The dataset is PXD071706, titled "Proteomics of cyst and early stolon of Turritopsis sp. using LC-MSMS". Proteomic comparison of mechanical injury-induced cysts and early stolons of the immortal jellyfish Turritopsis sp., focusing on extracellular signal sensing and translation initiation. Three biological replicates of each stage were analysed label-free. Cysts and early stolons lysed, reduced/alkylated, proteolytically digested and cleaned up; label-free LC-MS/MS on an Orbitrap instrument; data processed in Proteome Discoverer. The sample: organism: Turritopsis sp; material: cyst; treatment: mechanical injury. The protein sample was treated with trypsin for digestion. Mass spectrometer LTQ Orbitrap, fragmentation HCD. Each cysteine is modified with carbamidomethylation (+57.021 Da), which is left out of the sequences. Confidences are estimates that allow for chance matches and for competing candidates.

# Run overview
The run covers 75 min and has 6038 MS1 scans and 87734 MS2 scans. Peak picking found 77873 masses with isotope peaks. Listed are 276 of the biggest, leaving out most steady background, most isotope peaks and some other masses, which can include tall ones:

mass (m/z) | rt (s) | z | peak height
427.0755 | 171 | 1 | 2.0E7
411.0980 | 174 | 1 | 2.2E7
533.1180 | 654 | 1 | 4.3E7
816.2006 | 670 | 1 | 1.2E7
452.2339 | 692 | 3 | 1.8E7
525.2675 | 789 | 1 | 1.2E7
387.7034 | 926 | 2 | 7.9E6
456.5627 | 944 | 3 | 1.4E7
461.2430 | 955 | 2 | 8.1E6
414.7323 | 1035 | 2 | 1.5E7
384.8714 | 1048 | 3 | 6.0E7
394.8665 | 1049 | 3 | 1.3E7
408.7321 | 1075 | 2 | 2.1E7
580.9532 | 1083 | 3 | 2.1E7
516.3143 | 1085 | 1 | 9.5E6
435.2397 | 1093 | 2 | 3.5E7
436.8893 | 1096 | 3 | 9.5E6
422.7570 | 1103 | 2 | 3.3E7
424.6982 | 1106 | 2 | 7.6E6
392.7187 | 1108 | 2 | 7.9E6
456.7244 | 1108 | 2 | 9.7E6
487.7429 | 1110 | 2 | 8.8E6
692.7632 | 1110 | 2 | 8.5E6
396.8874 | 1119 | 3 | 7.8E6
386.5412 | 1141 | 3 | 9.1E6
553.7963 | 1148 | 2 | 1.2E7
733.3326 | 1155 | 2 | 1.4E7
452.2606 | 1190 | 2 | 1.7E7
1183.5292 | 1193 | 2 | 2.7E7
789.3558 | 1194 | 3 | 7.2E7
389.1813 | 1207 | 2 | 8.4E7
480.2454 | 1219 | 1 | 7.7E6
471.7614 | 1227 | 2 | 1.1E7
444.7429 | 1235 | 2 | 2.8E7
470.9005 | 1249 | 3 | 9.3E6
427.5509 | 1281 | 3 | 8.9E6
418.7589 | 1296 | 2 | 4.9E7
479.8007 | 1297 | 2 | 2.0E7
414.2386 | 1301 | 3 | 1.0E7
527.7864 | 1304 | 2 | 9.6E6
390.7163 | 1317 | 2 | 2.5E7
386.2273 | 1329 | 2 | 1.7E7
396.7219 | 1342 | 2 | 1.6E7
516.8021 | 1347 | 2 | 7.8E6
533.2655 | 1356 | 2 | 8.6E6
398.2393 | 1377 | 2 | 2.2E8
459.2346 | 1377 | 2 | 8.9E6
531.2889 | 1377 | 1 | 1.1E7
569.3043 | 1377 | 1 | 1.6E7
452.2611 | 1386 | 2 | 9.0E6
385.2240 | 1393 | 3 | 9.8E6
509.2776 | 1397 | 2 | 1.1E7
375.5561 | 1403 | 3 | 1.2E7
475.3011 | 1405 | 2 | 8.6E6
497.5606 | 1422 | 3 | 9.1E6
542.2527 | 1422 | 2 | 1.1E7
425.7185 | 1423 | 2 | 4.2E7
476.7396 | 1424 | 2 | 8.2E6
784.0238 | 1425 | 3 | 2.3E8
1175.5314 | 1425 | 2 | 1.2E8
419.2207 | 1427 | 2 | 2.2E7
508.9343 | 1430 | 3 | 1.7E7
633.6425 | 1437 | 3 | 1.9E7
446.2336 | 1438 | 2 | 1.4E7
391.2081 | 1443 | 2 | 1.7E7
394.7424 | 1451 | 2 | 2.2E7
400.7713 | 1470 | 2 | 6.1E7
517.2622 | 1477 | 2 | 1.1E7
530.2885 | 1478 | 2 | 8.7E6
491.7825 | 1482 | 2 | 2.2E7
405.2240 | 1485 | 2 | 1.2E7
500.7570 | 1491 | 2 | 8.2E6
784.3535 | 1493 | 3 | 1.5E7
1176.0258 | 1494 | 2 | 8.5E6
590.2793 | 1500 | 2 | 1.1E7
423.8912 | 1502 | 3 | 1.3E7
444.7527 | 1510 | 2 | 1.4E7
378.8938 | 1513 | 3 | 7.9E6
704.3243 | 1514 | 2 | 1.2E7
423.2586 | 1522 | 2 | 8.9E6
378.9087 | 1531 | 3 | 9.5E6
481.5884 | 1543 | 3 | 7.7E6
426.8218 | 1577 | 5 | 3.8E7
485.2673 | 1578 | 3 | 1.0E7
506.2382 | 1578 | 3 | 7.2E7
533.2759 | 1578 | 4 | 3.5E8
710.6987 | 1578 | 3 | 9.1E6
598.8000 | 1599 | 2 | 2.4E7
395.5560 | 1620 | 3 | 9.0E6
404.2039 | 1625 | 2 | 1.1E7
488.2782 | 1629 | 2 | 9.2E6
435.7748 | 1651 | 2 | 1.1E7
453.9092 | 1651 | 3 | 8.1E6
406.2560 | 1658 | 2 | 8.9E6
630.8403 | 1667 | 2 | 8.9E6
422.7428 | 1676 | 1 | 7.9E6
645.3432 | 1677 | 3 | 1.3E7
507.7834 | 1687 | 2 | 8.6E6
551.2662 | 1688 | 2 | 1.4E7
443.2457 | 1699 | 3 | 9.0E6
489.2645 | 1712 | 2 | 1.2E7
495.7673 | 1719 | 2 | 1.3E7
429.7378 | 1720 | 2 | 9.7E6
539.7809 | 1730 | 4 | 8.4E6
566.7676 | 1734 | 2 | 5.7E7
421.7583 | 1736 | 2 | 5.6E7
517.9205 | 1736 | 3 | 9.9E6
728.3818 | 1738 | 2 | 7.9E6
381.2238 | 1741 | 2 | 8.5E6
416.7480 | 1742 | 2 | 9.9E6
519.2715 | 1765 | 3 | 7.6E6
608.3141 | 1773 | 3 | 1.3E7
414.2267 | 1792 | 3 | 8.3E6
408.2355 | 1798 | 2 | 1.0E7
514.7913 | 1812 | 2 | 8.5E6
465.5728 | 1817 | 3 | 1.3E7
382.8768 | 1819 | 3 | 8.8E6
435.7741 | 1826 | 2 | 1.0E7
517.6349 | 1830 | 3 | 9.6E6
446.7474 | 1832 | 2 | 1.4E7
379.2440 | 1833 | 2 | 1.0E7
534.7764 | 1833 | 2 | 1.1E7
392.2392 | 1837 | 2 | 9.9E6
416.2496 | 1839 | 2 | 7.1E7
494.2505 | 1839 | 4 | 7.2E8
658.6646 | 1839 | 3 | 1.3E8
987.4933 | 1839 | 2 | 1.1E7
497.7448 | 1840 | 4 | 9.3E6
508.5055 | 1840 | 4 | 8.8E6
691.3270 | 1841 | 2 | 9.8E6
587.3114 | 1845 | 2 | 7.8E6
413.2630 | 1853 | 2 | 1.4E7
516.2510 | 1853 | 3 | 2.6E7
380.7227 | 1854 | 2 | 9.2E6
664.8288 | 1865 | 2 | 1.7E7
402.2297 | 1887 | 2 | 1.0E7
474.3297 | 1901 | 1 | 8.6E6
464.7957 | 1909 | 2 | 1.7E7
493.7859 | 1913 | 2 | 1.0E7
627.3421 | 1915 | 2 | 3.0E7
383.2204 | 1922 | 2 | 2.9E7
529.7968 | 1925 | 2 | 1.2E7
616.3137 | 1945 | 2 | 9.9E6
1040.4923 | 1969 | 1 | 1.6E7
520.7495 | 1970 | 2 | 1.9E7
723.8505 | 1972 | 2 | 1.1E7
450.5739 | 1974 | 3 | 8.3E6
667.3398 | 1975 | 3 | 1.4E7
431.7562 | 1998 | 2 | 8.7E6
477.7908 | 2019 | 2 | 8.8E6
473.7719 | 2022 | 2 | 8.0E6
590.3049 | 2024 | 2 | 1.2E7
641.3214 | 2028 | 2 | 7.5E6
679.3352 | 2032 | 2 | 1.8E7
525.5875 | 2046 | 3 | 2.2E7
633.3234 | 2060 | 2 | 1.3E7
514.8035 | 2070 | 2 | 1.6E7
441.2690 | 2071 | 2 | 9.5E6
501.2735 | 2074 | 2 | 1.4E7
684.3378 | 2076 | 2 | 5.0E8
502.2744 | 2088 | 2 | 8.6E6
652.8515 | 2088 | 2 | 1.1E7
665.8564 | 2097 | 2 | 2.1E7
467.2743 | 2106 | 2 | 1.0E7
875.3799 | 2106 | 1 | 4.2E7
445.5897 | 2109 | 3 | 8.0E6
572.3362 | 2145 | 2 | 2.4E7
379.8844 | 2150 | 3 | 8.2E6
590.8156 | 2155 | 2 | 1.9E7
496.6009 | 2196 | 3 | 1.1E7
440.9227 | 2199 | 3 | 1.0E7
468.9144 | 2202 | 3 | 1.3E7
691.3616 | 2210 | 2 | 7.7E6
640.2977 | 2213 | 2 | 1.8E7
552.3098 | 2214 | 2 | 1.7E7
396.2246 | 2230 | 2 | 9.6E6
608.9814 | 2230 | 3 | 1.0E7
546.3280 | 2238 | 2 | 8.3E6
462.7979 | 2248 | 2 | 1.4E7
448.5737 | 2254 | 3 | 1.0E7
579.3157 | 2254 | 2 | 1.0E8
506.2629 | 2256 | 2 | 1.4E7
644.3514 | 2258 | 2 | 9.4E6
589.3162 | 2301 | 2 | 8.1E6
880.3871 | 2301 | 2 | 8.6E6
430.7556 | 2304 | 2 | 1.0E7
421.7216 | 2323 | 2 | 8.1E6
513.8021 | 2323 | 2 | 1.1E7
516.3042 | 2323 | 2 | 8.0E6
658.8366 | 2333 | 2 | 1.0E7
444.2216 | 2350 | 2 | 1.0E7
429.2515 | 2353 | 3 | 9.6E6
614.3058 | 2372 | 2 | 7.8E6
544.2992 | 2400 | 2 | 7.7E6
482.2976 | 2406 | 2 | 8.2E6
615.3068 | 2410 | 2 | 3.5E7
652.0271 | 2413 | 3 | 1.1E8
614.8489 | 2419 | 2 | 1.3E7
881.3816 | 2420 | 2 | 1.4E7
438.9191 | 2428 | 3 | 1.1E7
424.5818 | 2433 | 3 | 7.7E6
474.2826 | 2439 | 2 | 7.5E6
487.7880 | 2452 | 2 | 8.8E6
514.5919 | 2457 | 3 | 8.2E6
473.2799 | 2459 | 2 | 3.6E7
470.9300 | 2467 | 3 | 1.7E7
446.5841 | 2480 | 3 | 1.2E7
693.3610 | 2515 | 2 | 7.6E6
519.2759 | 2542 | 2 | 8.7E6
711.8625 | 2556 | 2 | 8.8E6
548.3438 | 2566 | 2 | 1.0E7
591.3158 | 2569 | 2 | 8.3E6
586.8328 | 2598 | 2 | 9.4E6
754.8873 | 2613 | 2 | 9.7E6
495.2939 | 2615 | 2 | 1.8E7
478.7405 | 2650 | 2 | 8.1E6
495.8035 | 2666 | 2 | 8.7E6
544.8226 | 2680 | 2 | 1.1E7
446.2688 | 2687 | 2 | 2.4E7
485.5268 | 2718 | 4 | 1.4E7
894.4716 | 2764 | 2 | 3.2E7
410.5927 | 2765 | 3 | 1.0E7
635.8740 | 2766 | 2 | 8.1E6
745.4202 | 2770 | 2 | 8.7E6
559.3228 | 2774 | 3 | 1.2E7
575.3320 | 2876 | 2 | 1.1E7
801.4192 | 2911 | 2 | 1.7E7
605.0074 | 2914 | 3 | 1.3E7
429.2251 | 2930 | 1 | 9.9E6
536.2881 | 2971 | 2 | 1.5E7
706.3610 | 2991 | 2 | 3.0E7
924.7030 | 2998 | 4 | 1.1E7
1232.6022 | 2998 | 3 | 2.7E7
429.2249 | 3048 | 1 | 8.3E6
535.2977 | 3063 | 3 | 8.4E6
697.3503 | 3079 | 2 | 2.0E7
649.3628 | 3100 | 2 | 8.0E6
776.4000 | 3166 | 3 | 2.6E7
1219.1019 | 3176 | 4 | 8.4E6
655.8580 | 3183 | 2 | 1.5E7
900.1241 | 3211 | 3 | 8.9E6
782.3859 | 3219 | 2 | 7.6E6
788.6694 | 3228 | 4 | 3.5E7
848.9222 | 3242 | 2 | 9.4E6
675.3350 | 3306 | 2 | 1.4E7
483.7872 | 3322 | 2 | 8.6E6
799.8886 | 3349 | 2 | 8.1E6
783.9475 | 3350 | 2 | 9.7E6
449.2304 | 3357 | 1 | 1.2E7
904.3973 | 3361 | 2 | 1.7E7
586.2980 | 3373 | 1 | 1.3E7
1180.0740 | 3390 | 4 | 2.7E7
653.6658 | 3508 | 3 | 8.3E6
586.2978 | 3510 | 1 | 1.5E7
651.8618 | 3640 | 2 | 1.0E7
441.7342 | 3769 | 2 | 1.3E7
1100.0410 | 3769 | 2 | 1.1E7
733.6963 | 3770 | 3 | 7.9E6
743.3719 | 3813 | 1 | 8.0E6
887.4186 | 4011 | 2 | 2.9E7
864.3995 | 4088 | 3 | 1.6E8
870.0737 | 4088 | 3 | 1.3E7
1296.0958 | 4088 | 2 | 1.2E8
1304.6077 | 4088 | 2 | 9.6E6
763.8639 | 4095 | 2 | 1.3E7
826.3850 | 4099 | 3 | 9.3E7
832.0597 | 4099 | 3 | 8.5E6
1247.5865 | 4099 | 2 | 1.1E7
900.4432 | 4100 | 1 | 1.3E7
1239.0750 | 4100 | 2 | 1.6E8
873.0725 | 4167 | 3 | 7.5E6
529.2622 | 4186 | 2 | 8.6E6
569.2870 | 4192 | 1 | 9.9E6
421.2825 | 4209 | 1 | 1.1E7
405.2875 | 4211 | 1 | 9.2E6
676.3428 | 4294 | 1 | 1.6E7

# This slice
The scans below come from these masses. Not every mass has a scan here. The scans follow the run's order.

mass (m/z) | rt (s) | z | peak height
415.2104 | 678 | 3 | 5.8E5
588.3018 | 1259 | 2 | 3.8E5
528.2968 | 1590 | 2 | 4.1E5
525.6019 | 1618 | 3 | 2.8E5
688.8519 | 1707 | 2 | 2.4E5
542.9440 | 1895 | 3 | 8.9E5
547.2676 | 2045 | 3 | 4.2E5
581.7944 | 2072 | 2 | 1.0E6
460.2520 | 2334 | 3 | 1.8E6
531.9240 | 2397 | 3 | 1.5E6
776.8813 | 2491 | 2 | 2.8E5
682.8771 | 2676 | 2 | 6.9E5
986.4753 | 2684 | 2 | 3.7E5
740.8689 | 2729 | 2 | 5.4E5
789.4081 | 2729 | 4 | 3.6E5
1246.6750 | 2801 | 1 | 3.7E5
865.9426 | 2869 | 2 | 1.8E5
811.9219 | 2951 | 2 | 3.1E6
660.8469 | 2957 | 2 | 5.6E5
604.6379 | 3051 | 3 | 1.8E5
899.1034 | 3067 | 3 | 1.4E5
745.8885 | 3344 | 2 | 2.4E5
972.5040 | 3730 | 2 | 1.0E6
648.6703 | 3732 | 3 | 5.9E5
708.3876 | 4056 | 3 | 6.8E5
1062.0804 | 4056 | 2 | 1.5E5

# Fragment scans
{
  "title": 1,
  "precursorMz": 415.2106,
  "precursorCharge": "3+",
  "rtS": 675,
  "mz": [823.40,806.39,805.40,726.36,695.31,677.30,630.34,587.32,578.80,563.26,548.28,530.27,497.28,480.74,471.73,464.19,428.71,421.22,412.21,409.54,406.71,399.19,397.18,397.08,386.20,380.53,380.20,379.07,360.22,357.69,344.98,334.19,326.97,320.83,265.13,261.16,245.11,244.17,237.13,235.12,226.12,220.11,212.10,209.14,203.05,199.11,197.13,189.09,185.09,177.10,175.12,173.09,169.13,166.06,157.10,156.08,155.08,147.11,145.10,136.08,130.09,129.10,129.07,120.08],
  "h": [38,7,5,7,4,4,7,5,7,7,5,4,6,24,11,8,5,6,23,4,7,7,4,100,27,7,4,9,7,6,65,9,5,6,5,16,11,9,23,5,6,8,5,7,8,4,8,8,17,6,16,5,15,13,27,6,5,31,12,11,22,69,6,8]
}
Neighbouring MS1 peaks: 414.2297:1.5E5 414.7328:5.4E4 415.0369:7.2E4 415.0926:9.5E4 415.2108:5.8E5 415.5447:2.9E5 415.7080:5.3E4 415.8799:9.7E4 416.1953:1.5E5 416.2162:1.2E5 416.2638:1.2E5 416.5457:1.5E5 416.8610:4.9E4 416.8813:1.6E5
Peptide: SPVHPNDHVNK, secure
Peaks accounted for: 129.10 y1-H2O+ | 130.09 y1-NH3+ | 147.11 y1+ | 157.10 a2+ | 185.09 b2+ | 261.16 y2+ | 320.83 y8+++ | 334.19 int. PVH | 360.22 y3+ | 386.20 y10+++ | 412.21 y7++ | 421.22 b4+ | 464.19 int. HPND | 471.73 y8-H2O++ | 480.74 y8++ | 497.28 y4+ | 530.27 y9++ | 563.26 int. PNDHV | 578.80 y10++ | 677.30 int. PNDHVN | 726.36 y6+ | 805.40 y7-H2O+ | 823.40 y7+

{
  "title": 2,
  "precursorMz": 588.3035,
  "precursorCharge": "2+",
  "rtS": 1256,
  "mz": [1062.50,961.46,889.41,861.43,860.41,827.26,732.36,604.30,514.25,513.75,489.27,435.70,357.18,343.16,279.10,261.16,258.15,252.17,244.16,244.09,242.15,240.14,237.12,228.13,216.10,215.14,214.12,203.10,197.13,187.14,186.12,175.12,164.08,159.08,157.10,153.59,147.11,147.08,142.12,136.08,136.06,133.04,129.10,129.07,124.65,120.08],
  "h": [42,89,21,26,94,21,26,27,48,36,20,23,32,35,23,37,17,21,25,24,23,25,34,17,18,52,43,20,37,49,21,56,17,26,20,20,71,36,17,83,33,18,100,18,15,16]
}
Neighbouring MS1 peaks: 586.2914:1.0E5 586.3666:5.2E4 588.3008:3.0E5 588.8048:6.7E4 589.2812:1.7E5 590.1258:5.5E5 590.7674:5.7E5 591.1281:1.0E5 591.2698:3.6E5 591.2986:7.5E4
Peptide: ITTGAQDDLNK, secure
Peaks accounted for: 129.10 y1-H2O+ | 147.11 y1+ | 187.14 a2+ | 197.13 b2-H2O+ | 215.14 b2+ | 261.16 y2+ | 343.16 int. DLN | 489.27 y4+ | 604.30 y5+ | 732.36 y6+ | 860.41 y8+ | 961.46 y9+ | 1062.50 y10+

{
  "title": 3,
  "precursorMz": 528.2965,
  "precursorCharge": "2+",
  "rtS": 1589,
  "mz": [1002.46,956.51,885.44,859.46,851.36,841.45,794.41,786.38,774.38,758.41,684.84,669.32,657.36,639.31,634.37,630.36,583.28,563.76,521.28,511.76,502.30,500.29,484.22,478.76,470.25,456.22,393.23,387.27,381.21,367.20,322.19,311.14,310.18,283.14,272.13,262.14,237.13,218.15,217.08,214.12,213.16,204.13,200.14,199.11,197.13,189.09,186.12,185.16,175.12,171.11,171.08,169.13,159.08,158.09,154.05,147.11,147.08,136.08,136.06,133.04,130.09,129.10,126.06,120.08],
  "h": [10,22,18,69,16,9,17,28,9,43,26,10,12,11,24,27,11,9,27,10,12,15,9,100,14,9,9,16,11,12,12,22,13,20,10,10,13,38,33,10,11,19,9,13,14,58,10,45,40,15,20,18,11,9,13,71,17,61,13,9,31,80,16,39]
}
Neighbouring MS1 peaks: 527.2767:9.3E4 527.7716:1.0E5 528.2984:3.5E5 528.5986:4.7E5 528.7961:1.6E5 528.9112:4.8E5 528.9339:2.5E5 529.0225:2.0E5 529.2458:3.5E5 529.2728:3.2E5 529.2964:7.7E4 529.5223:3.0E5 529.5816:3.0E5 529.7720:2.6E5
Peptide: VPTQQDVLR, secure
Peaks accounted for: 158.09 y1-NH3+ | 169.13 a2+ | 175.12 y1+ | 197.13 b2+ | 387.27 y3+ | 470.25 y8-NH3++ | 478.76 y8++ | 502.30 y4+ | 630.36 y5+ | 669.32 b6+ | 758.41 y6+ | 841.45 y7-H2O+ | 859.46 y7+ | 956.51 y8+

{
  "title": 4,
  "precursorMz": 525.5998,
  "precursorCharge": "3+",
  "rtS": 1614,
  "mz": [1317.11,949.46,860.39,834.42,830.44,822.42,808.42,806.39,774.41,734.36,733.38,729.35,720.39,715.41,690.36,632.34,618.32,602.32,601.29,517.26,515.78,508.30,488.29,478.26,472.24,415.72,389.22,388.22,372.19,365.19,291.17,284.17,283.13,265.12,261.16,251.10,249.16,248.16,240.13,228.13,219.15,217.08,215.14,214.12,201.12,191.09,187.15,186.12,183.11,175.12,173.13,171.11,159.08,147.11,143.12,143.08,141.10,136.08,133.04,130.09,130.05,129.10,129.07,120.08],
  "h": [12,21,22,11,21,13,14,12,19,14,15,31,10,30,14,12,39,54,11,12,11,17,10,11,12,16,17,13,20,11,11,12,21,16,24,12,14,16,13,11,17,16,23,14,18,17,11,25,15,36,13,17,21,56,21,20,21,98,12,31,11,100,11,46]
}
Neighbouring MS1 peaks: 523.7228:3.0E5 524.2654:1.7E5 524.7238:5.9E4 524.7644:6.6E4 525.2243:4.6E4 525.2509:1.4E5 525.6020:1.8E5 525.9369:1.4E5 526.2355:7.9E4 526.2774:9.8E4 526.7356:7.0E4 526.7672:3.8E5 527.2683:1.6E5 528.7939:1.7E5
Peptide: KEVDEQMINVQNK, uncertain / KEVDEQMLNVQNK, uncertain
Fragments explained for the leading candidate: 129.10 y1-H2O+ | 130.09 y1-NH3+ | 147.11 y1+ | 240.13 b2-H2O+ | 261.16 y2+ | 372.19 y3-NH3+ | 389.22 y3+ | 472.24 b4+ | 488.29 y4+ | 601.29 b5+ | 602.32 y5+ | 715.41 y6+ | 729.35 b6+ | 860.39 b7+

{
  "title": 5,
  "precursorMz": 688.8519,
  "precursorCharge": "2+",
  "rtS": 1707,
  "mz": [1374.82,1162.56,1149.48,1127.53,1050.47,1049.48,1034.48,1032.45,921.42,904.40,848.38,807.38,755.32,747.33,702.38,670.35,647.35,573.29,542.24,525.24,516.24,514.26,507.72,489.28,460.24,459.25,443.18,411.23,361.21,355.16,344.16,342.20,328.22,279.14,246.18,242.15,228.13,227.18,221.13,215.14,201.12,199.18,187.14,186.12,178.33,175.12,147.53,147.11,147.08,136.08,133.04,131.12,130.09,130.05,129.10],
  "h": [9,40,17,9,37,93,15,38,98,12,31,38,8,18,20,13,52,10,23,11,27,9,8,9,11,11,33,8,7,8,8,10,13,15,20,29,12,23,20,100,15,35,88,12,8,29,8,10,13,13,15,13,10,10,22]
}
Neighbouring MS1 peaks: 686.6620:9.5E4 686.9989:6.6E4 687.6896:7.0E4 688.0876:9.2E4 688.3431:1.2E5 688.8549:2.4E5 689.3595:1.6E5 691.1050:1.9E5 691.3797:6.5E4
Peptide: TLIQNCGTNSIR, secure
Peaks accounted for: 133.04 imm C(cam) | 175.12 y1+ | 187.14 a2+ | 199.18 int. LI-CO | 201.12 int. SI | 215.14 b2+ | 227.18 int. LI | 242.15 int. IQ | 328.22 b3+ | 489.28 y4+ | 516.24 y9-H2O++ | 525.24 y9++ | 647.35 y6+ | 807.38 y7+ | 904.40 y8-NH3+ | 921.42 y8+ | 1032.45 y9-NH3+ | 1049.48 y9+ | 1162.56 y10+

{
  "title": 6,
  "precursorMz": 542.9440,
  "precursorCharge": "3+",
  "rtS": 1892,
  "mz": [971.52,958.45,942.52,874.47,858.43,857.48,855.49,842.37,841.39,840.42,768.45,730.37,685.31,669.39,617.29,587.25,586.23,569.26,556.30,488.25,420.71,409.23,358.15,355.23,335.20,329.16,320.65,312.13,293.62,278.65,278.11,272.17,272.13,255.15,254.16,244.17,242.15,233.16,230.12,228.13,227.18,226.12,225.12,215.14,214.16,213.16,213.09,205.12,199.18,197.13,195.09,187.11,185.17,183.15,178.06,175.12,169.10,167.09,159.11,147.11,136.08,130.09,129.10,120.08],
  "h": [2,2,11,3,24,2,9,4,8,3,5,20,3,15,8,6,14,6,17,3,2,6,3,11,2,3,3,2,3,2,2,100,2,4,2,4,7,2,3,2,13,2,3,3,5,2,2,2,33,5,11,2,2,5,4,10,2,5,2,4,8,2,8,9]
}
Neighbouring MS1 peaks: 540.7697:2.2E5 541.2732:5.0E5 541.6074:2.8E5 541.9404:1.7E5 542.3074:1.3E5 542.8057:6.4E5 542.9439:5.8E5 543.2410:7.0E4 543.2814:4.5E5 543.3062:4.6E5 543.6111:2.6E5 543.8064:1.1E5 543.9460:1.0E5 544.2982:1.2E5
Peptide: GHYNNVSSVIFHPR, secure
Peaks accounted for: 120.08 imm F | 136.08 imm Y | 159.11 int. VS-CO | 167.09 a2+ | 169.10 int. VS-H2O | 175.12 y1+ | 185.17 int. VI-CO | 187.11 int. VS | 195.09 b2+ | 205.12 y3++ | 213.16 int. VI | 254.16 y2-H2O+ | 255.15 y2-NH3+ | 272.17 y2+ | 278.11 int. YN | 278.65 y4++ | 293.62 b5++ | 335.20 y5++ | 358.15 b3+ | 409.23 y3+ | 556.30 y4+ | 586.23 b5+ | 669.39 y5+ | 685.31 b6+ | 768.45 y6+ | 855.49 y7+ | 942.52 y8+ | 958.45 b9+

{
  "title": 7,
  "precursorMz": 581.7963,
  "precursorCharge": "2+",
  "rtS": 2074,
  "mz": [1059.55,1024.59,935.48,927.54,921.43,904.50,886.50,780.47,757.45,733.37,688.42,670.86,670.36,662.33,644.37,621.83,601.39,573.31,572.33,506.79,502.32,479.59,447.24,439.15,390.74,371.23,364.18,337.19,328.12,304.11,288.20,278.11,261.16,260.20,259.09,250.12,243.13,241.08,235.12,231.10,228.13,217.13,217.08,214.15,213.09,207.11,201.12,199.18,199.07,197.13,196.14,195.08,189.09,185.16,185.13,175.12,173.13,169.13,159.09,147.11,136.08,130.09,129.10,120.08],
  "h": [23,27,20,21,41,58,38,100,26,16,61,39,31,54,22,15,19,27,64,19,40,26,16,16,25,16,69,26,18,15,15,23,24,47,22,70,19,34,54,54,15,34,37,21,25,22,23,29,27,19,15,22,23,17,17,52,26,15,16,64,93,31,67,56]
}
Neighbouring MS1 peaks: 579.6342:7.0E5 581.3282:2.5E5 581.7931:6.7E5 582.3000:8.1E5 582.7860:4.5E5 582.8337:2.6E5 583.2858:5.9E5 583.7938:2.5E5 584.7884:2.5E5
Peptide: EESESVLELK, secure
Peaks accounted for: 129.10 y1-H2O+ | 130.09 y1-NH3+ | 147.11 y1+ | 231.10 a2+ | 241.08 b2-H2O+ | 259.09 b2+ | 260.20 y2+ | 304.11 int. SES | 328.12 b3-H2O+ | 371.23 y3-H2O+ | 502.32 y4+ | 601.39 y5+ | 688.42 y6+ | 904.50 y8+

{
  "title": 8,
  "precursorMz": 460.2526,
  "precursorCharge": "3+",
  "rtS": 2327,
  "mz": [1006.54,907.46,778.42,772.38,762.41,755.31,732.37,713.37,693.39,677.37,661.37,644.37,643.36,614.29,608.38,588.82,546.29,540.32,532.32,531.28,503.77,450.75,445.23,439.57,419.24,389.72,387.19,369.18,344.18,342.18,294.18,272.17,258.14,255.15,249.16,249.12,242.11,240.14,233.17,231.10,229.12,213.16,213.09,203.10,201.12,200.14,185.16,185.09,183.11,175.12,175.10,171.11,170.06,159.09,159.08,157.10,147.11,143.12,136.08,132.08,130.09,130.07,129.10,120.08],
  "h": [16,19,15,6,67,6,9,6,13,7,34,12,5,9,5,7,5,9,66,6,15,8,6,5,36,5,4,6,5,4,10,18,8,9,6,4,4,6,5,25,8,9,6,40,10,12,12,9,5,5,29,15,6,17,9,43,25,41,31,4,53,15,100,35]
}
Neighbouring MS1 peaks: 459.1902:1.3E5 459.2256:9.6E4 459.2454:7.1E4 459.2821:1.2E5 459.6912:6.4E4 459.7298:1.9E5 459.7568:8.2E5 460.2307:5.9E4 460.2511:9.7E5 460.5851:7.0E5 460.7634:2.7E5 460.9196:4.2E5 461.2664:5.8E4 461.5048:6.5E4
Peptide: TTGIVETHFVFK, secure
Peaks accounted for: 120.08 imm F | 129.10 y1-H2O+ | 130.09 y1-NH3+ | 147.11 y1+ | 175.10 a2+ | 185.09 b2-H2O+ | 203.10 b2+ | 242.11 b3-H2O+ | 294.18 y2+ | 389.72 y6++ | 445.23 y7-H2O++ | 503.77 y8++ | 540.32 y4+ | 588.82 y10++ | 677.37 y5+ | 778.42 y6+ | 907.46 y7+ | 1006.54 y8+

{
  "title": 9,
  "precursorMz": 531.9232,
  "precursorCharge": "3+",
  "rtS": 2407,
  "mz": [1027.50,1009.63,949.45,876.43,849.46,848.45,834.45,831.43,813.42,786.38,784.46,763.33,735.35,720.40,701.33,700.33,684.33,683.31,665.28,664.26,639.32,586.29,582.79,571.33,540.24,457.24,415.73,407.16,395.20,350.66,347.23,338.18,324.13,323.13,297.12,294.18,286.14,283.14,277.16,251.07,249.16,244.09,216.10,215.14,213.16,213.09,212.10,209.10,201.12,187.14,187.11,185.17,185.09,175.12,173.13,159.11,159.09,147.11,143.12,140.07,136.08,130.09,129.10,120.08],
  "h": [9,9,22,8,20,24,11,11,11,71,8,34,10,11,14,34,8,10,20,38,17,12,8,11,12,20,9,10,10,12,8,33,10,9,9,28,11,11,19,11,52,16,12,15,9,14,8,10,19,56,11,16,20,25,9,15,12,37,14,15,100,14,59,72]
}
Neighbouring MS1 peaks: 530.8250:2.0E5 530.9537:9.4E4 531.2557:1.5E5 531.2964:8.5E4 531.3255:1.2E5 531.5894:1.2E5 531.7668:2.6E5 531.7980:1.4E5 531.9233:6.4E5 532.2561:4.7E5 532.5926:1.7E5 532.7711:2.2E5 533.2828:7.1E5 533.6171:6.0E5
Peptide: no confident match

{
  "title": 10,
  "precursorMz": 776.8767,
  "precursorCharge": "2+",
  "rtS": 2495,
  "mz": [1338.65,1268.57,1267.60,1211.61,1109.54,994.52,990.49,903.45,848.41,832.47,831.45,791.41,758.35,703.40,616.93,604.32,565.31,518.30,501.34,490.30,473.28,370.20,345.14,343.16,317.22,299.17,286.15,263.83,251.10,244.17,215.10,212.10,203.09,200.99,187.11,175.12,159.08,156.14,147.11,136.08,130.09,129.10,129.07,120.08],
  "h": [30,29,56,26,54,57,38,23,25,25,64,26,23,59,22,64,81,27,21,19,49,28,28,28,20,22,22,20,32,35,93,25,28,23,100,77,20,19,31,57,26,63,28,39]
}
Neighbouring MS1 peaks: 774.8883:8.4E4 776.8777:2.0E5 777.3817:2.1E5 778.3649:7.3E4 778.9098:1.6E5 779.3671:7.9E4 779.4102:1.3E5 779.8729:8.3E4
Peptide: DVAGTDYQVMGAAVR, secure
Peaks accounted for: 129.07 int. AG | 136.08 imm Y | 159.08 int. GT | 175.12 y1+ | 187.11 a2+ | 215.10 b2+ | 299.17 int. GAAV | 343.16 b4+ | 345.14 int. AGTD | 473.28 y5+ | 604.32 y6+ | 703.40 y7+ | 831.45 y8+ | 994.52 y9+ | 1109.54 y10+ | 1267.60 y12+ | 1338.65 y13+

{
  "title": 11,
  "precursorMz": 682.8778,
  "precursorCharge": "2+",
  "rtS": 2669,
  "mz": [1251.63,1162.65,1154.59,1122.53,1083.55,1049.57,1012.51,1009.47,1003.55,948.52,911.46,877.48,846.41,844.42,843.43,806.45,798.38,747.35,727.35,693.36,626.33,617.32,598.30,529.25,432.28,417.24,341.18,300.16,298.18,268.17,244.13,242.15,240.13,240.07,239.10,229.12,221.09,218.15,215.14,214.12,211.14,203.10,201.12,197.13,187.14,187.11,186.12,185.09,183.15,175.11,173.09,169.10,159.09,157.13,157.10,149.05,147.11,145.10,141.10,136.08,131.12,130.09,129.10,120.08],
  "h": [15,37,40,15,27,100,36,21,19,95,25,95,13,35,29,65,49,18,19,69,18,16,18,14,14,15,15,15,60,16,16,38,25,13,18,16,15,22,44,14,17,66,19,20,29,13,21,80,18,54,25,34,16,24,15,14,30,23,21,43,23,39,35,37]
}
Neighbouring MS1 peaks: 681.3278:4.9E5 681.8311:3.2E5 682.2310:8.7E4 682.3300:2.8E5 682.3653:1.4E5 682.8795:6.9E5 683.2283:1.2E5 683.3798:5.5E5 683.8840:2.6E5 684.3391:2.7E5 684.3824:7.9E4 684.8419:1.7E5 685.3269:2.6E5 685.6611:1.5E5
Peptide: TTLTAAICTTLAK, secure
Peaks accounted for: 129.10 y1-H2O+ | 130.09 y1-NH3+ | 145.10 int. TA-CO | 147.11 y1+ | 173.09 int. TA | 175.11 a2+ | 185.09 b2-H2O+ | 187.14 int. TL-CO | 197.13 int. TL-H2O | 201.12 y2-NH3+ | 203.10 b2+ | 215.14 int. TL | 218.15 y2+ | 244.13 int. TAA | 298.18 b3-H2O+ | 417.24 b4+ | 432.28 y4+ | 693.36 y6+ | 806.45 y7+ | 877.48 y8+ | 948.52 y9+ | 1049.57 y10+ | 1162.65 y11+

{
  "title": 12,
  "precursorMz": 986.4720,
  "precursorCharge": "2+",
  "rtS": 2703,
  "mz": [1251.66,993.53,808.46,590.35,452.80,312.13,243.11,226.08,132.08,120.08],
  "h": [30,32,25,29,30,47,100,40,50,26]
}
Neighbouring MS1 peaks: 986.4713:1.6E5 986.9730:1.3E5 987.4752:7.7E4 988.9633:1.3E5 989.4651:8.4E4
Peptide: NQSFNMEQANFATQTLK, probable
Peaks accounted for: 120.08 imm F | 226.08 b2-NH3+ | 243.11 b2+ | 312.13 b3-H2O+ | 590.35 y5+ | 808.46 y7+ | 993.53 y9+

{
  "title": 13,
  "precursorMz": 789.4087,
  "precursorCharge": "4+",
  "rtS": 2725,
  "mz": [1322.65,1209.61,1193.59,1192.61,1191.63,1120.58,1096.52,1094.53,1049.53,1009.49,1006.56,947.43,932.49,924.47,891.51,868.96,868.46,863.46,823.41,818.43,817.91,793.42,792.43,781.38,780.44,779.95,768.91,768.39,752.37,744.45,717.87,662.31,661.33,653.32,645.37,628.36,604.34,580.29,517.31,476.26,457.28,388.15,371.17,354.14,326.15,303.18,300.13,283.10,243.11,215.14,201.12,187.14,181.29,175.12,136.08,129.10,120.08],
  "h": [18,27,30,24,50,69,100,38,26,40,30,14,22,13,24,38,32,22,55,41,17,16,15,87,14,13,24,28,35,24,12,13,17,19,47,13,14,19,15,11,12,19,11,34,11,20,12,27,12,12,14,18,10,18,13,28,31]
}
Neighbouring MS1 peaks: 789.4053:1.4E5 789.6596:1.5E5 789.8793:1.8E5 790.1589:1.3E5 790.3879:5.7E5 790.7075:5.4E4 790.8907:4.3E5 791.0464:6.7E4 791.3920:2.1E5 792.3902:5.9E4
Peptide: KSQIFSTAADNQQTVTIQVFEGERPMTK, secure
Peaks accounted for: 120.08 imm F | 129.10 y1-H2O+ | 371.17 int. NQQ | 457.28 b4+ | 476.26 y4+ | 604.34 b5+ | 661.33 y11++ | 717.87 y12++ | 752.37 b14-NH3++ | 768.39 y13++ | 792.43 b7+ | 818.43 y7+ | 863.46 b8+ | 868.46 y15++ | 868.96 y15++ 13C | 932.49 y16++ | 1009.49 y27+++ | 1049.53 b10+ | 1094.53 y9+ | 1193.59 y10+

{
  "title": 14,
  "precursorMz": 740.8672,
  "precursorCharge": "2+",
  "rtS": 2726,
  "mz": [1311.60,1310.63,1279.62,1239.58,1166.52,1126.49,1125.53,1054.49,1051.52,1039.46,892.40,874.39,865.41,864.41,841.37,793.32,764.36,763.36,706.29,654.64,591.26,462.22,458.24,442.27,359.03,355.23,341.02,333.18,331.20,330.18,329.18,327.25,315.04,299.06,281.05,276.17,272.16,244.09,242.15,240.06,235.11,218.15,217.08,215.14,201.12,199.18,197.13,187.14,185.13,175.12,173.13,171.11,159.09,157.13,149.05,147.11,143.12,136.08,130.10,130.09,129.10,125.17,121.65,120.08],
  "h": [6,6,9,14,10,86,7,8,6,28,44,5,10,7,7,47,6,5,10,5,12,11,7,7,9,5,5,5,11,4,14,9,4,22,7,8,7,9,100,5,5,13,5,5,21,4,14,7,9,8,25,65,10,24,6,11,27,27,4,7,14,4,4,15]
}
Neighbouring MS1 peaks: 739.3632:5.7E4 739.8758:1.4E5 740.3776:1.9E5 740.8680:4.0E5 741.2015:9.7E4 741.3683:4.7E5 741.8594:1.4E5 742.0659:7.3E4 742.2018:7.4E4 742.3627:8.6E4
Peptide: GLAISFVSDEEDAK, secure
Peaks accounted for: 120.08 imm F | 129.10 y1-H2O+ | 130.09 y1-NH3+ | 143.12 a2+ | 147.11 y1+ | 157.13 int. LA-CO | 171.11 b2+ | 185.13 int. LA | 201.12 y2-NH3+ | 218.15 y2+ | 235.11 int. SF | 242.15 b3+ | 272.16 int. AIS | 333.18 y3+ | 355.23 b4+ | 442.27 b5+ | 462.22 y4+ | 591.26 y5+ | 706.29 y6+ | 793.32 y7+ | 874.39 y8-H2O+ | 892.40 y8+ | 1039.46 y9+ | 1126.49 y10+ | 1239.58 y11+ | 1310.63 y12+

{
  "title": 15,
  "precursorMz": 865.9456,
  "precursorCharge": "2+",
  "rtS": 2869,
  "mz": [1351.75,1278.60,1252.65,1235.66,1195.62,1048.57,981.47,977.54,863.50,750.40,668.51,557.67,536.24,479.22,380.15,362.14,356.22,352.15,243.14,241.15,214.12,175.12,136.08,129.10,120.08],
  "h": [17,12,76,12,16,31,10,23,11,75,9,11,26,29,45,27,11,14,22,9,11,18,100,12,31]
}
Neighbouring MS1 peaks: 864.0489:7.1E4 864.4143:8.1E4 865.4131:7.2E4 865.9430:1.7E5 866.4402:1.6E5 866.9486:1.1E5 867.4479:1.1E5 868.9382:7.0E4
Peptide: [Acetyl]-SSYVGFANLPNQVHR, probable
Peaks accounted for: 120.08 imm F | 136.08 imm Y | 175.12 y1+ | 352.15 a3+ | 362.14 b3-H2O+ | 380.15 b3+ | 479.22 b4+ | 536.24 b5+ | 750.40 y6+ | 863.50 y7+ | 977.54 y8+ | 981.47 b9+ | 1048.57 y9+ | 1195.62 y10+ | 1252.65 y11+ | 1351.75 y12+

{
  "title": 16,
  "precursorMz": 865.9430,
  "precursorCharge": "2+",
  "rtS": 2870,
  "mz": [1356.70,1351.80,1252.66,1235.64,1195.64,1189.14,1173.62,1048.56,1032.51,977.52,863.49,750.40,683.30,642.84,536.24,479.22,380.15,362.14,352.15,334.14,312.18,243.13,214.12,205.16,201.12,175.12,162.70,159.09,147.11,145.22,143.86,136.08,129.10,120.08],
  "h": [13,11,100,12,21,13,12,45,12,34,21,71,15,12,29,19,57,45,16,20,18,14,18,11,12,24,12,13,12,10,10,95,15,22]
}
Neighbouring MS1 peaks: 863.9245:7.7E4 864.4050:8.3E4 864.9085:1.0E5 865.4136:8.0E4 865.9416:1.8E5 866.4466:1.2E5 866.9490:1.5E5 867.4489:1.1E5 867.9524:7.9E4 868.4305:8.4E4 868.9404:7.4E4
The same precursor as scan 15 and at about the same time. Shared peaks include scan 15's b5+, y1+, y6+, y7+, y8+, y9+, y10+ and y11+.
Peptide: [Acetyl]-SSYVGFANLPNQVHR, secure
Peaks accounted for: 120.08 imm F | 136.08 imm Y | 175.12 y1+ | 312.18 y2+ | 352.15 a3+ | 362.14 b3-H2O+ | 380.15 b3+ | 479.22 b4+ | 536.24 b5+ | 683.30 b6+ | 750.40 y6+ | 863.49 y7+ | 977.52 y8+ | 1048.56 y9+ | 1195.64 y10+ | 1235.64 y11-NH3+ | 1252.66 y11+

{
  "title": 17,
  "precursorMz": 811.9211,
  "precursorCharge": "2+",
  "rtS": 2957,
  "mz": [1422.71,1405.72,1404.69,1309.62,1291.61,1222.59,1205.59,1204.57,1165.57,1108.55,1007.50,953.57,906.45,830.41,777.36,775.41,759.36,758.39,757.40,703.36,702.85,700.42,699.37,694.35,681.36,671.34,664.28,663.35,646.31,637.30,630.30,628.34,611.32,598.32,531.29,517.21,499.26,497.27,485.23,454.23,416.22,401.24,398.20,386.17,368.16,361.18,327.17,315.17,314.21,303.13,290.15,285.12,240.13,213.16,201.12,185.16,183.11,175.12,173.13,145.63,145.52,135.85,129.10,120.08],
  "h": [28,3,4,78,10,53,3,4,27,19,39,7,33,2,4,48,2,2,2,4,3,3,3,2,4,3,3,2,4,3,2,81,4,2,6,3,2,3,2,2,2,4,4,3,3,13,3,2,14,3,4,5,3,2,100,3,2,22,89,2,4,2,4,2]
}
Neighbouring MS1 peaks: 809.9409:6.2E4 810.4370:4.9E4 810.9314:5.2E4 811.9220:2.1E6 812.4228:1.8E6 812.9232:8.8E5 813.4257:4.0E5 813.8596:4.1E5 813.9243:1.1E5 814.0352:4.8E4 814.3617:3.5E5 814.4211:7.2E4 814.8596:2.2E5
Peptide: TVLSGGTTMFPGIADR, secure
Peaks accounted for: 120.08 imm F | 173.13 a2+ | 175.12 y1+ | 183.11 b2-H2O+ | 185.16 int. VL-CO | 201.12 b2+ | 213.16 int. VL | 290.15 y2+ | 303.13 int. SGGT | 314.21 b3+ | 315.17 int. LSGG | 361.18 y3+ | 401.24 b4+ | 454.23 int. PGIAD | 497.27 b6-H2O+ | 531.29 y5+ | 598.32 b7-H2O+ | 611.32 y6-NH3+ | 628.34 y6+ | 646.31 y13-H2O++ | 699.37 b8-H2O+ | 702.85 y14-H2O++ | 703.36 y14-H2O++ 13C | 757.40 y7-H2O+ | 758.39 y7-NH3+ | 775.41 y7+ | 830.41 b9-H2O+ | 906.45 y8+ | 1007.50 y9+ | 1108.55 y10+ | 1165.57 y11+ | 1222.59 y12+ | 1291.61 y13-H2O+ | 1309.62 y13+ | 1404.69 y14-H2O+ | 1422.71 y14+

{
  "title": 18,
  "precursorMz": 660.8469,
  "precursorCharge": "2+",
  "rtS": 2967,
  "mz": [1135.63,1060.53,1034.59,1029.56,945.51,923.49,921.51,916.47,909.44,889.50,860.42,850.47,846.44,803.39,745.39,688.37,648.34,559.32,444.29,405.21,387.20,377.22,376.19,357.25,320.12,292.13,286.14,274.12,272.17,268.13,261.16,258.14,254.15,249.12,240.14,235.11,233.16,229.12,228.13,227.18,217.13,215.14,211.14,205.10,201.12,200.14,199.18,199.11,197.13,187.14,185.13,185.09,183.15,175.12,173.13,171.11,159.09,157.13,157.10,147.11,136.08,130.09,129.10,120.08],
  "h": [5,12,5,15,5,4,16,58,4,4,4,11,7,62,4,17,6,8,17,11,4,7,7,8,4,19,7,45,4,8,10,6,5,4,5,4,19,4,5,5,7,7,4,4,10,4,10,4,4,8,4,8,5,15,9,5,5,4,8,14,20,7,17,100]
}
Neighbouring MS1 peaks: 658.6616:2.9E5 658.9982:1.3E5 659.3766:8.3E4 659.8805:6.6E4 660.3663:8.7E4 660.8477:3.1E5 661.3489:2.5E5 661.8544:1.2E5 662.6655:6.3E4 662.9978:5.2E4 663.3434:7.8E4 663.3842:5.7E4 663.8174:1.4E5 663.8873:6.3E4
Peptide: GSFLIDEDGLVR, secure
Peaks accounted for: 120.08 imm F | 171.11 int. GL | 175.12 y1+ | 199.18 int. LI-CO | 201.12 int. ID-CO | 227.18 int. LI | 229.12 int. ID | 233.16 int. FL-CO | 235.11 int. SF | 261.16 int. FL | 274.12 b3-H2O+ | 286.14 int. DGL | 292.13 b3+ | 377.22 a4+ | 387.20 b4-H2O+ | 405.21 b4+ | 444.29 y4+ | 559.32 y5+ | 688.37 y6+ | 803.39 y7+ | 916.47 y8+ | 1029.56 y9+

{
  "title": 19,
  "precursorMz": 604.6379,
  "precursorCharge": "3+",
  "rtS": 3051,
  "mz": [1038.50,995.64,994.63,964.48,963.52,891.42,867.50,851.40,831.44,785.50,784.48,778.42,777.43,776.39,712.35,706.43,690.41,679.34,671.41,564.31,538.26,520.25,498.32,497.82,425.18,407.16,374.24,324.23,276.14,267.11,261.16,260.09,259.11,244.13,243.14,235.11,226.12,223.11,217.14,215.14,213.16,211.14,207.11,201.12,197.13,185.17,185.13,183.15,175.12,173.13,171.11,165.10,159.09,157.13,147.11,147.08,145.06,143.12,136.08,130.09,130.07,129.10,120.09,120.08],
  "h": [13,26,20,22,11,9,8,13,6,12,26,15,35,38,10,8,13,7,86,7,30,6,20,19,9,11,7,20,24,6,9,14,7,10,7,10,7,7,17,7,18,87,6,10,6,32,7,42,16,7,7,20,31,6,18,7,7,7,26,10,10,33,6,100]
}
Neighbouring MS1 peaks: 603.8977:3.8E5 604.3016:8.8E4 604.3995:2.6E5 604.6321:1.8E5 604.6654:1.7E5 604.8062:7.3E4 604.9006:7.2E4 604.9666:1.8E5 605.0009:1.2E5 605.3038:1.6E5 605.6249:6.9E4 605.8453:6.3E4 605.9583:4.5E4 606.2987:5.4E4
Peptide: FQLAADKFDPDFIER, secure
Peaks accounted for: 120.08 imm F | 175.12 y1+ | 259.11 b2-NH3+ | 276.14 b2+ | 564.31 y4+ | 679.34 y5+ | 712.35 y12++ | 776.39 y6+ | 891.42 y7+ | 1038.50 y8+

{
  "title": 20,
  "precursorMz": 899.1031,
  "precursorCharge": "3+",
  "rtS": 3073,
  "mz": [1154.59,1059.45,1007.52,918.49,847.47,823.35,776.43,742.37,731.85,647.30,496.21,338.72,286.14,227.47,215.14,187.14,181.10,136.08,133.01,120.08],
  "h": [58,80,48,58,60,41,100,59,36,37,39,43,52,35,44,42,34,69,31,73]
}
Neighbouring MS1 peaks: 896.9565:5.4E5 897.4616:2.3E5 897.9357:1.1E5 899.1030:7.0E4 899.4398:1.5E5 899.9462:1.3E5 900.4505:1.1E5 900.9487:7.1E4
Peptide: GLTQNGAGSYGSSFTNSFAAGTSGVSLR picked at isotope +1, uncertain / GLTQN[Deamidated]GAGSYGSSFTNSFAAGTSGVSLR, outside chance
Fragments explained for the leading candidate: 120.08 imm F | 136.08 imm Y | 776.43 y8+ | 847.47 y9+ | 918.49 y10+

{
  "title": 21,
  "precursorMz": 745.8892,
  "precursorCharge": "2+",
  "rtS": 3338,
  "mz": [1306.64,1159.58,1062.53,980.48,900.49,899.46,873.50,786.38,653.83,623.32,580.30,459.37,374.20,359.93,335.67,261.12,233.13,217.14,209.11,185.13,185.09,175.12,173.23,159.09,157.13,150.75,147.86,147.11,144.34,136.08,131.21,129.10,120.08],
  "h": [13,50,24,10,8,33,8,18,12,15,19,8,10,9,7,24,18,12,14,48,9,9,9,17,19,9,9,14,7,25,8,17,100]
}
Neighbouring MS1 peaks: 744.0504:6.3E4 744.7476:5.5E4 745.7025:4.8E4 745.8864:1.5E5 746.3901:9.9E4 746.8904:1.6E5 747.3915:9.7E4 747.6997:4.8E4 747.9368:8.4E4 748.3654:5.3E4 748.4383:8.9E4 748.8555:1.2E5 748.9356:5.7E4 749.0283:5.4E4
Peptide: IAFPYLYNNFTK, secure
Peaks accounted for: 120.08 imm F | 129.10 y1-H2O+ | 136.08 imm Y | 147.11 y1+ | 157.13 a2+ | 185.13 b2+ | 233.13 int. PY-CO | 261.12 int. PY | 580.30 y9++ | 623.32 y5+ | 653.83 y10++ | 786.38 y6+ | 899.46 y7+ | 1062.53 y8+ | 1159.58 y9+ | 1306.64 y10+

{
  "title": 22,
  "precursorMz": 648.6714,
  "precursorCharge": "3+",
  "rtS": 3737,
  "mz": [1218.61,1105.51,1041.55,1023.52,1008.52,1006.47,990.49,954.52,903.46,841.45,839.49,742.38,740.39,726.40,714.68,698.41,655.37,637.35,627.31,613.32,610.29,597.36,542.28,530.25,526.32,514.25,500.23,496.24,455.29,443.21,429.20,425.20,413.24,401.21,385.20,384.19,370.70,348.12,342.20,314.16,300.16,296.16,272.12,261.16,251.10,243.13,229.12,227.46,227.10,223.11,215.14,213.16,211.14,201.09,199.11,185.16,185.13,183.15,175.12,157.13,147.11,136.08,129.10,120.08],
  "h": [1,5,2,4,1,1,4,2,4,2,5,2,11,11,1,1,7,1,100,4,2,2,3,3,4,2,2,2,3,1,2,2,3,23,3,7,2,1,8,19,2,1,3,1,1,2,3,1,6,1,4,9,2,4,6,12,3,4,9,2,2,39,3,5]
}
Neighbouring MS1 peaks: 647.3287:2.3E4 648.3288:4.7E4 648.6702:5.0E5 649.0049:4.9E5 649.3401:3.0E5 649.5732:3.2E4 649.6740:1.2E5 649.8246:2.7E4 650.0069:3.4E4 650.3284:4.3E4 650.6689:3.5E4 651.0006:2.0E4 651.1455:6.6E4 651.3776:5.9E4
Peptide: IVELAEALDSYIPEPER, secure
Peaks accounted for: 136.08 imm Y | 157.13 int. LA-CO | 175.12 y1+ | 183.15 int. IP-CO | 185.13 int. LA | 185.16 a2+ | 199.11 int. PE-CO | 201.09 int. AE | 211.14 int. IP | 213.16 b2+ | 215.14 int. EL-CO | 223.11 int. SY-CO | 227.10 int. PE | 229.12 int. VE | 243.13 int. EL | 251.10 int. SY | 272.12 int. AEA | 300.16 int. ALD | 314.16 y5++ | 342.20 b3+ | 370.70 y6++ | 384.19 y3-NH3+ | 401.21 y3+ | 413.24 int. VELA | 429.20 int. EALD | 443.21 int. ELAE | 455.29 b4+ | 526.32 b5+ | 610.29 y5-NH3+ | 627.31 y5+ | 637.35 b6-H2O+ | 655.37 b6+ | 698.41 a7+ | 726.40 b7+ | 740.39 y6+ | 839.49 b8+ | 903.46 y7+ | 954.52 b9+ | 990.49 y8+ | 1041.55 b10+ | 1105.51 y9+ | 1218.61 y10+

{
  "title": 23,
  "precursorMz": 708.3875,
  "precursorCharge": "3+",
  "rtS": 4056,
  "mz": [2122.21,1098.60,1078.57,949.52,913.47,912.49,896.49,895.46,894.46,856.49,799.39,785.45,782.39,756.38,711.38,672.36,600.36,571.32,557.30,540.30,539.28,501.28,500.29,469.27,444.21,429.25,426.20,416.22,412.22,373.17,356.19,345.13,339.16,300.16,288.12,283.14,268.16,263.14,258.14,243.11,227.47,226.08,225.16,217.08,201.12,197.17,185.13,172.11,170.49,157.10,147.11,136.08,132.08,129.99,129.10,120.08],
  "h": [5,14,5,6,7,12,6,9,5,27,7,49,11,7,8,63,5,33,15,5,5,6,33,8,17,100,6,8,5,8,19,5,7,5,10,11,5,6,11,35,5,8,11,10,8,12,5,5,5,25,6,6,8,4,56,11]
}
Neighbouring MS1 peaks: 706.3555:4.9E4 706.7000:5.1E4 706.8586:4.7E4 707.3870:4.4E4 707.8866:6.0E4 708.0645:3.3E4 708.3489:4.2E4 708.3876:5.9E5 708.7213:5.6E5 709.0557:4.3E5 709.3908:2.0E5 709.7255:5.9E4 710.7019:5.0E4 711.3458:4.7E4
Peptide: GVTDAINQLLNQALTAAPGQK, secure
Peaks accounted for: 129.10 a2+ | 147.11 y1+ | 157.10 b2+ | 185.13 int. AI | 201.12 int. VT | 217.08 int. TD | 243.11 int. NQ | 258.14 b3+ | 283.14 int. PGQ | 288.12 int. TDA | 300.16 int. DAI | 356.19 int. INQ | 373.17 b4+ | 412.22 y4-NH3+ | 416.22 a5+ | 426.20 b5-H2O+ | 429.25 y4+ | 444.21 b5+ | 500.29 y5+ | 539.28 b6-H2O+ | 557.30 b6+ | 571.32 y6+ | 672.36 y7+ | 785.45 y8+ | 799.39 b8+ | 856.49 y9+ | 894.46 b9-H2O+ | 895.46 b9-NH3+ | 912.49 b9+ | 1098.60 y11+

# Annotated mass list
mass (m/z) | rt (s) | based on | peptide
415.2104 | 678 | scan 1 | SPVHPNDHVNK
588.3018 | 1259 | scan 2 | ITTGAQDDLNK
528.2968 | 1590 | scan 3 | VPTQQDVLR
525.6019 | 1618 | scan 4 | KEVDEQMINVQNK (I or L uncertain)
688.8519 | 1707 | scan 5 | TLIQNCGTNSIR
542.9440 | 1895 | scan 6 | GHYNNVSSVIFHPR
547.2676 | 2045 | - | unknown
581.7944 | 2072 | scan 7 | EESESVLELK
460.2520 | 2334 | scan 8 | TTGIVETHFVFK
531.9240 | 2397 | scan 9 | unknown
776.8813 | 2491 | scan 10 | DVAGTDYQVMGAAVR
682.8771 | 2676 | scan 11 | TTLTAAICTTLAK
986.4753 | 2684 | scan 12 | NQSFNMEQANFATQTLK
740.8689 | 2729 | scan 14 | GLAISFVSDEEDAK
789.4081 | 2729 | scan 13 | KSQIFSTAADNQQTVTIQVFEGERPMTK
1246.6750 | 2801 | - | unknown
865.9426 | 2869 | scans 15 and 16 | [Acetyl]-SSYVGFANLPNQVHR
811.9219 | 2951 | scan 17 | TVLSGGTTMFPGIADR
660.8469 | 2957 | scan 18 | GSFLIDEDGLVR
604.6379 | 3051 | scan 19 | FQLAADKFDPDFIER
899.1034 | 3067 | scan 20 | GLTQNGAGSYGSSFTNSFAAGTSGVSLR picked at isotope +1 (only a guess)
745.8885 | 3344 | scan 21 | IAFPYLYNNFTK
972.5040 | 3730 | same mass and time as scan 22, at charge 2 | IVELAEALDSYIPEPER
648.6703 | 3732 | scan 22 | IVELAEALDSYIPEPER
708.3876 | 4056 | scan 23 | GVTDAINQLLNQALTAAPGQK
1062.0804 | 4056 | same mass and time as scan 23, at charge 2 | GVTDAINQLLNQALTAAPGQK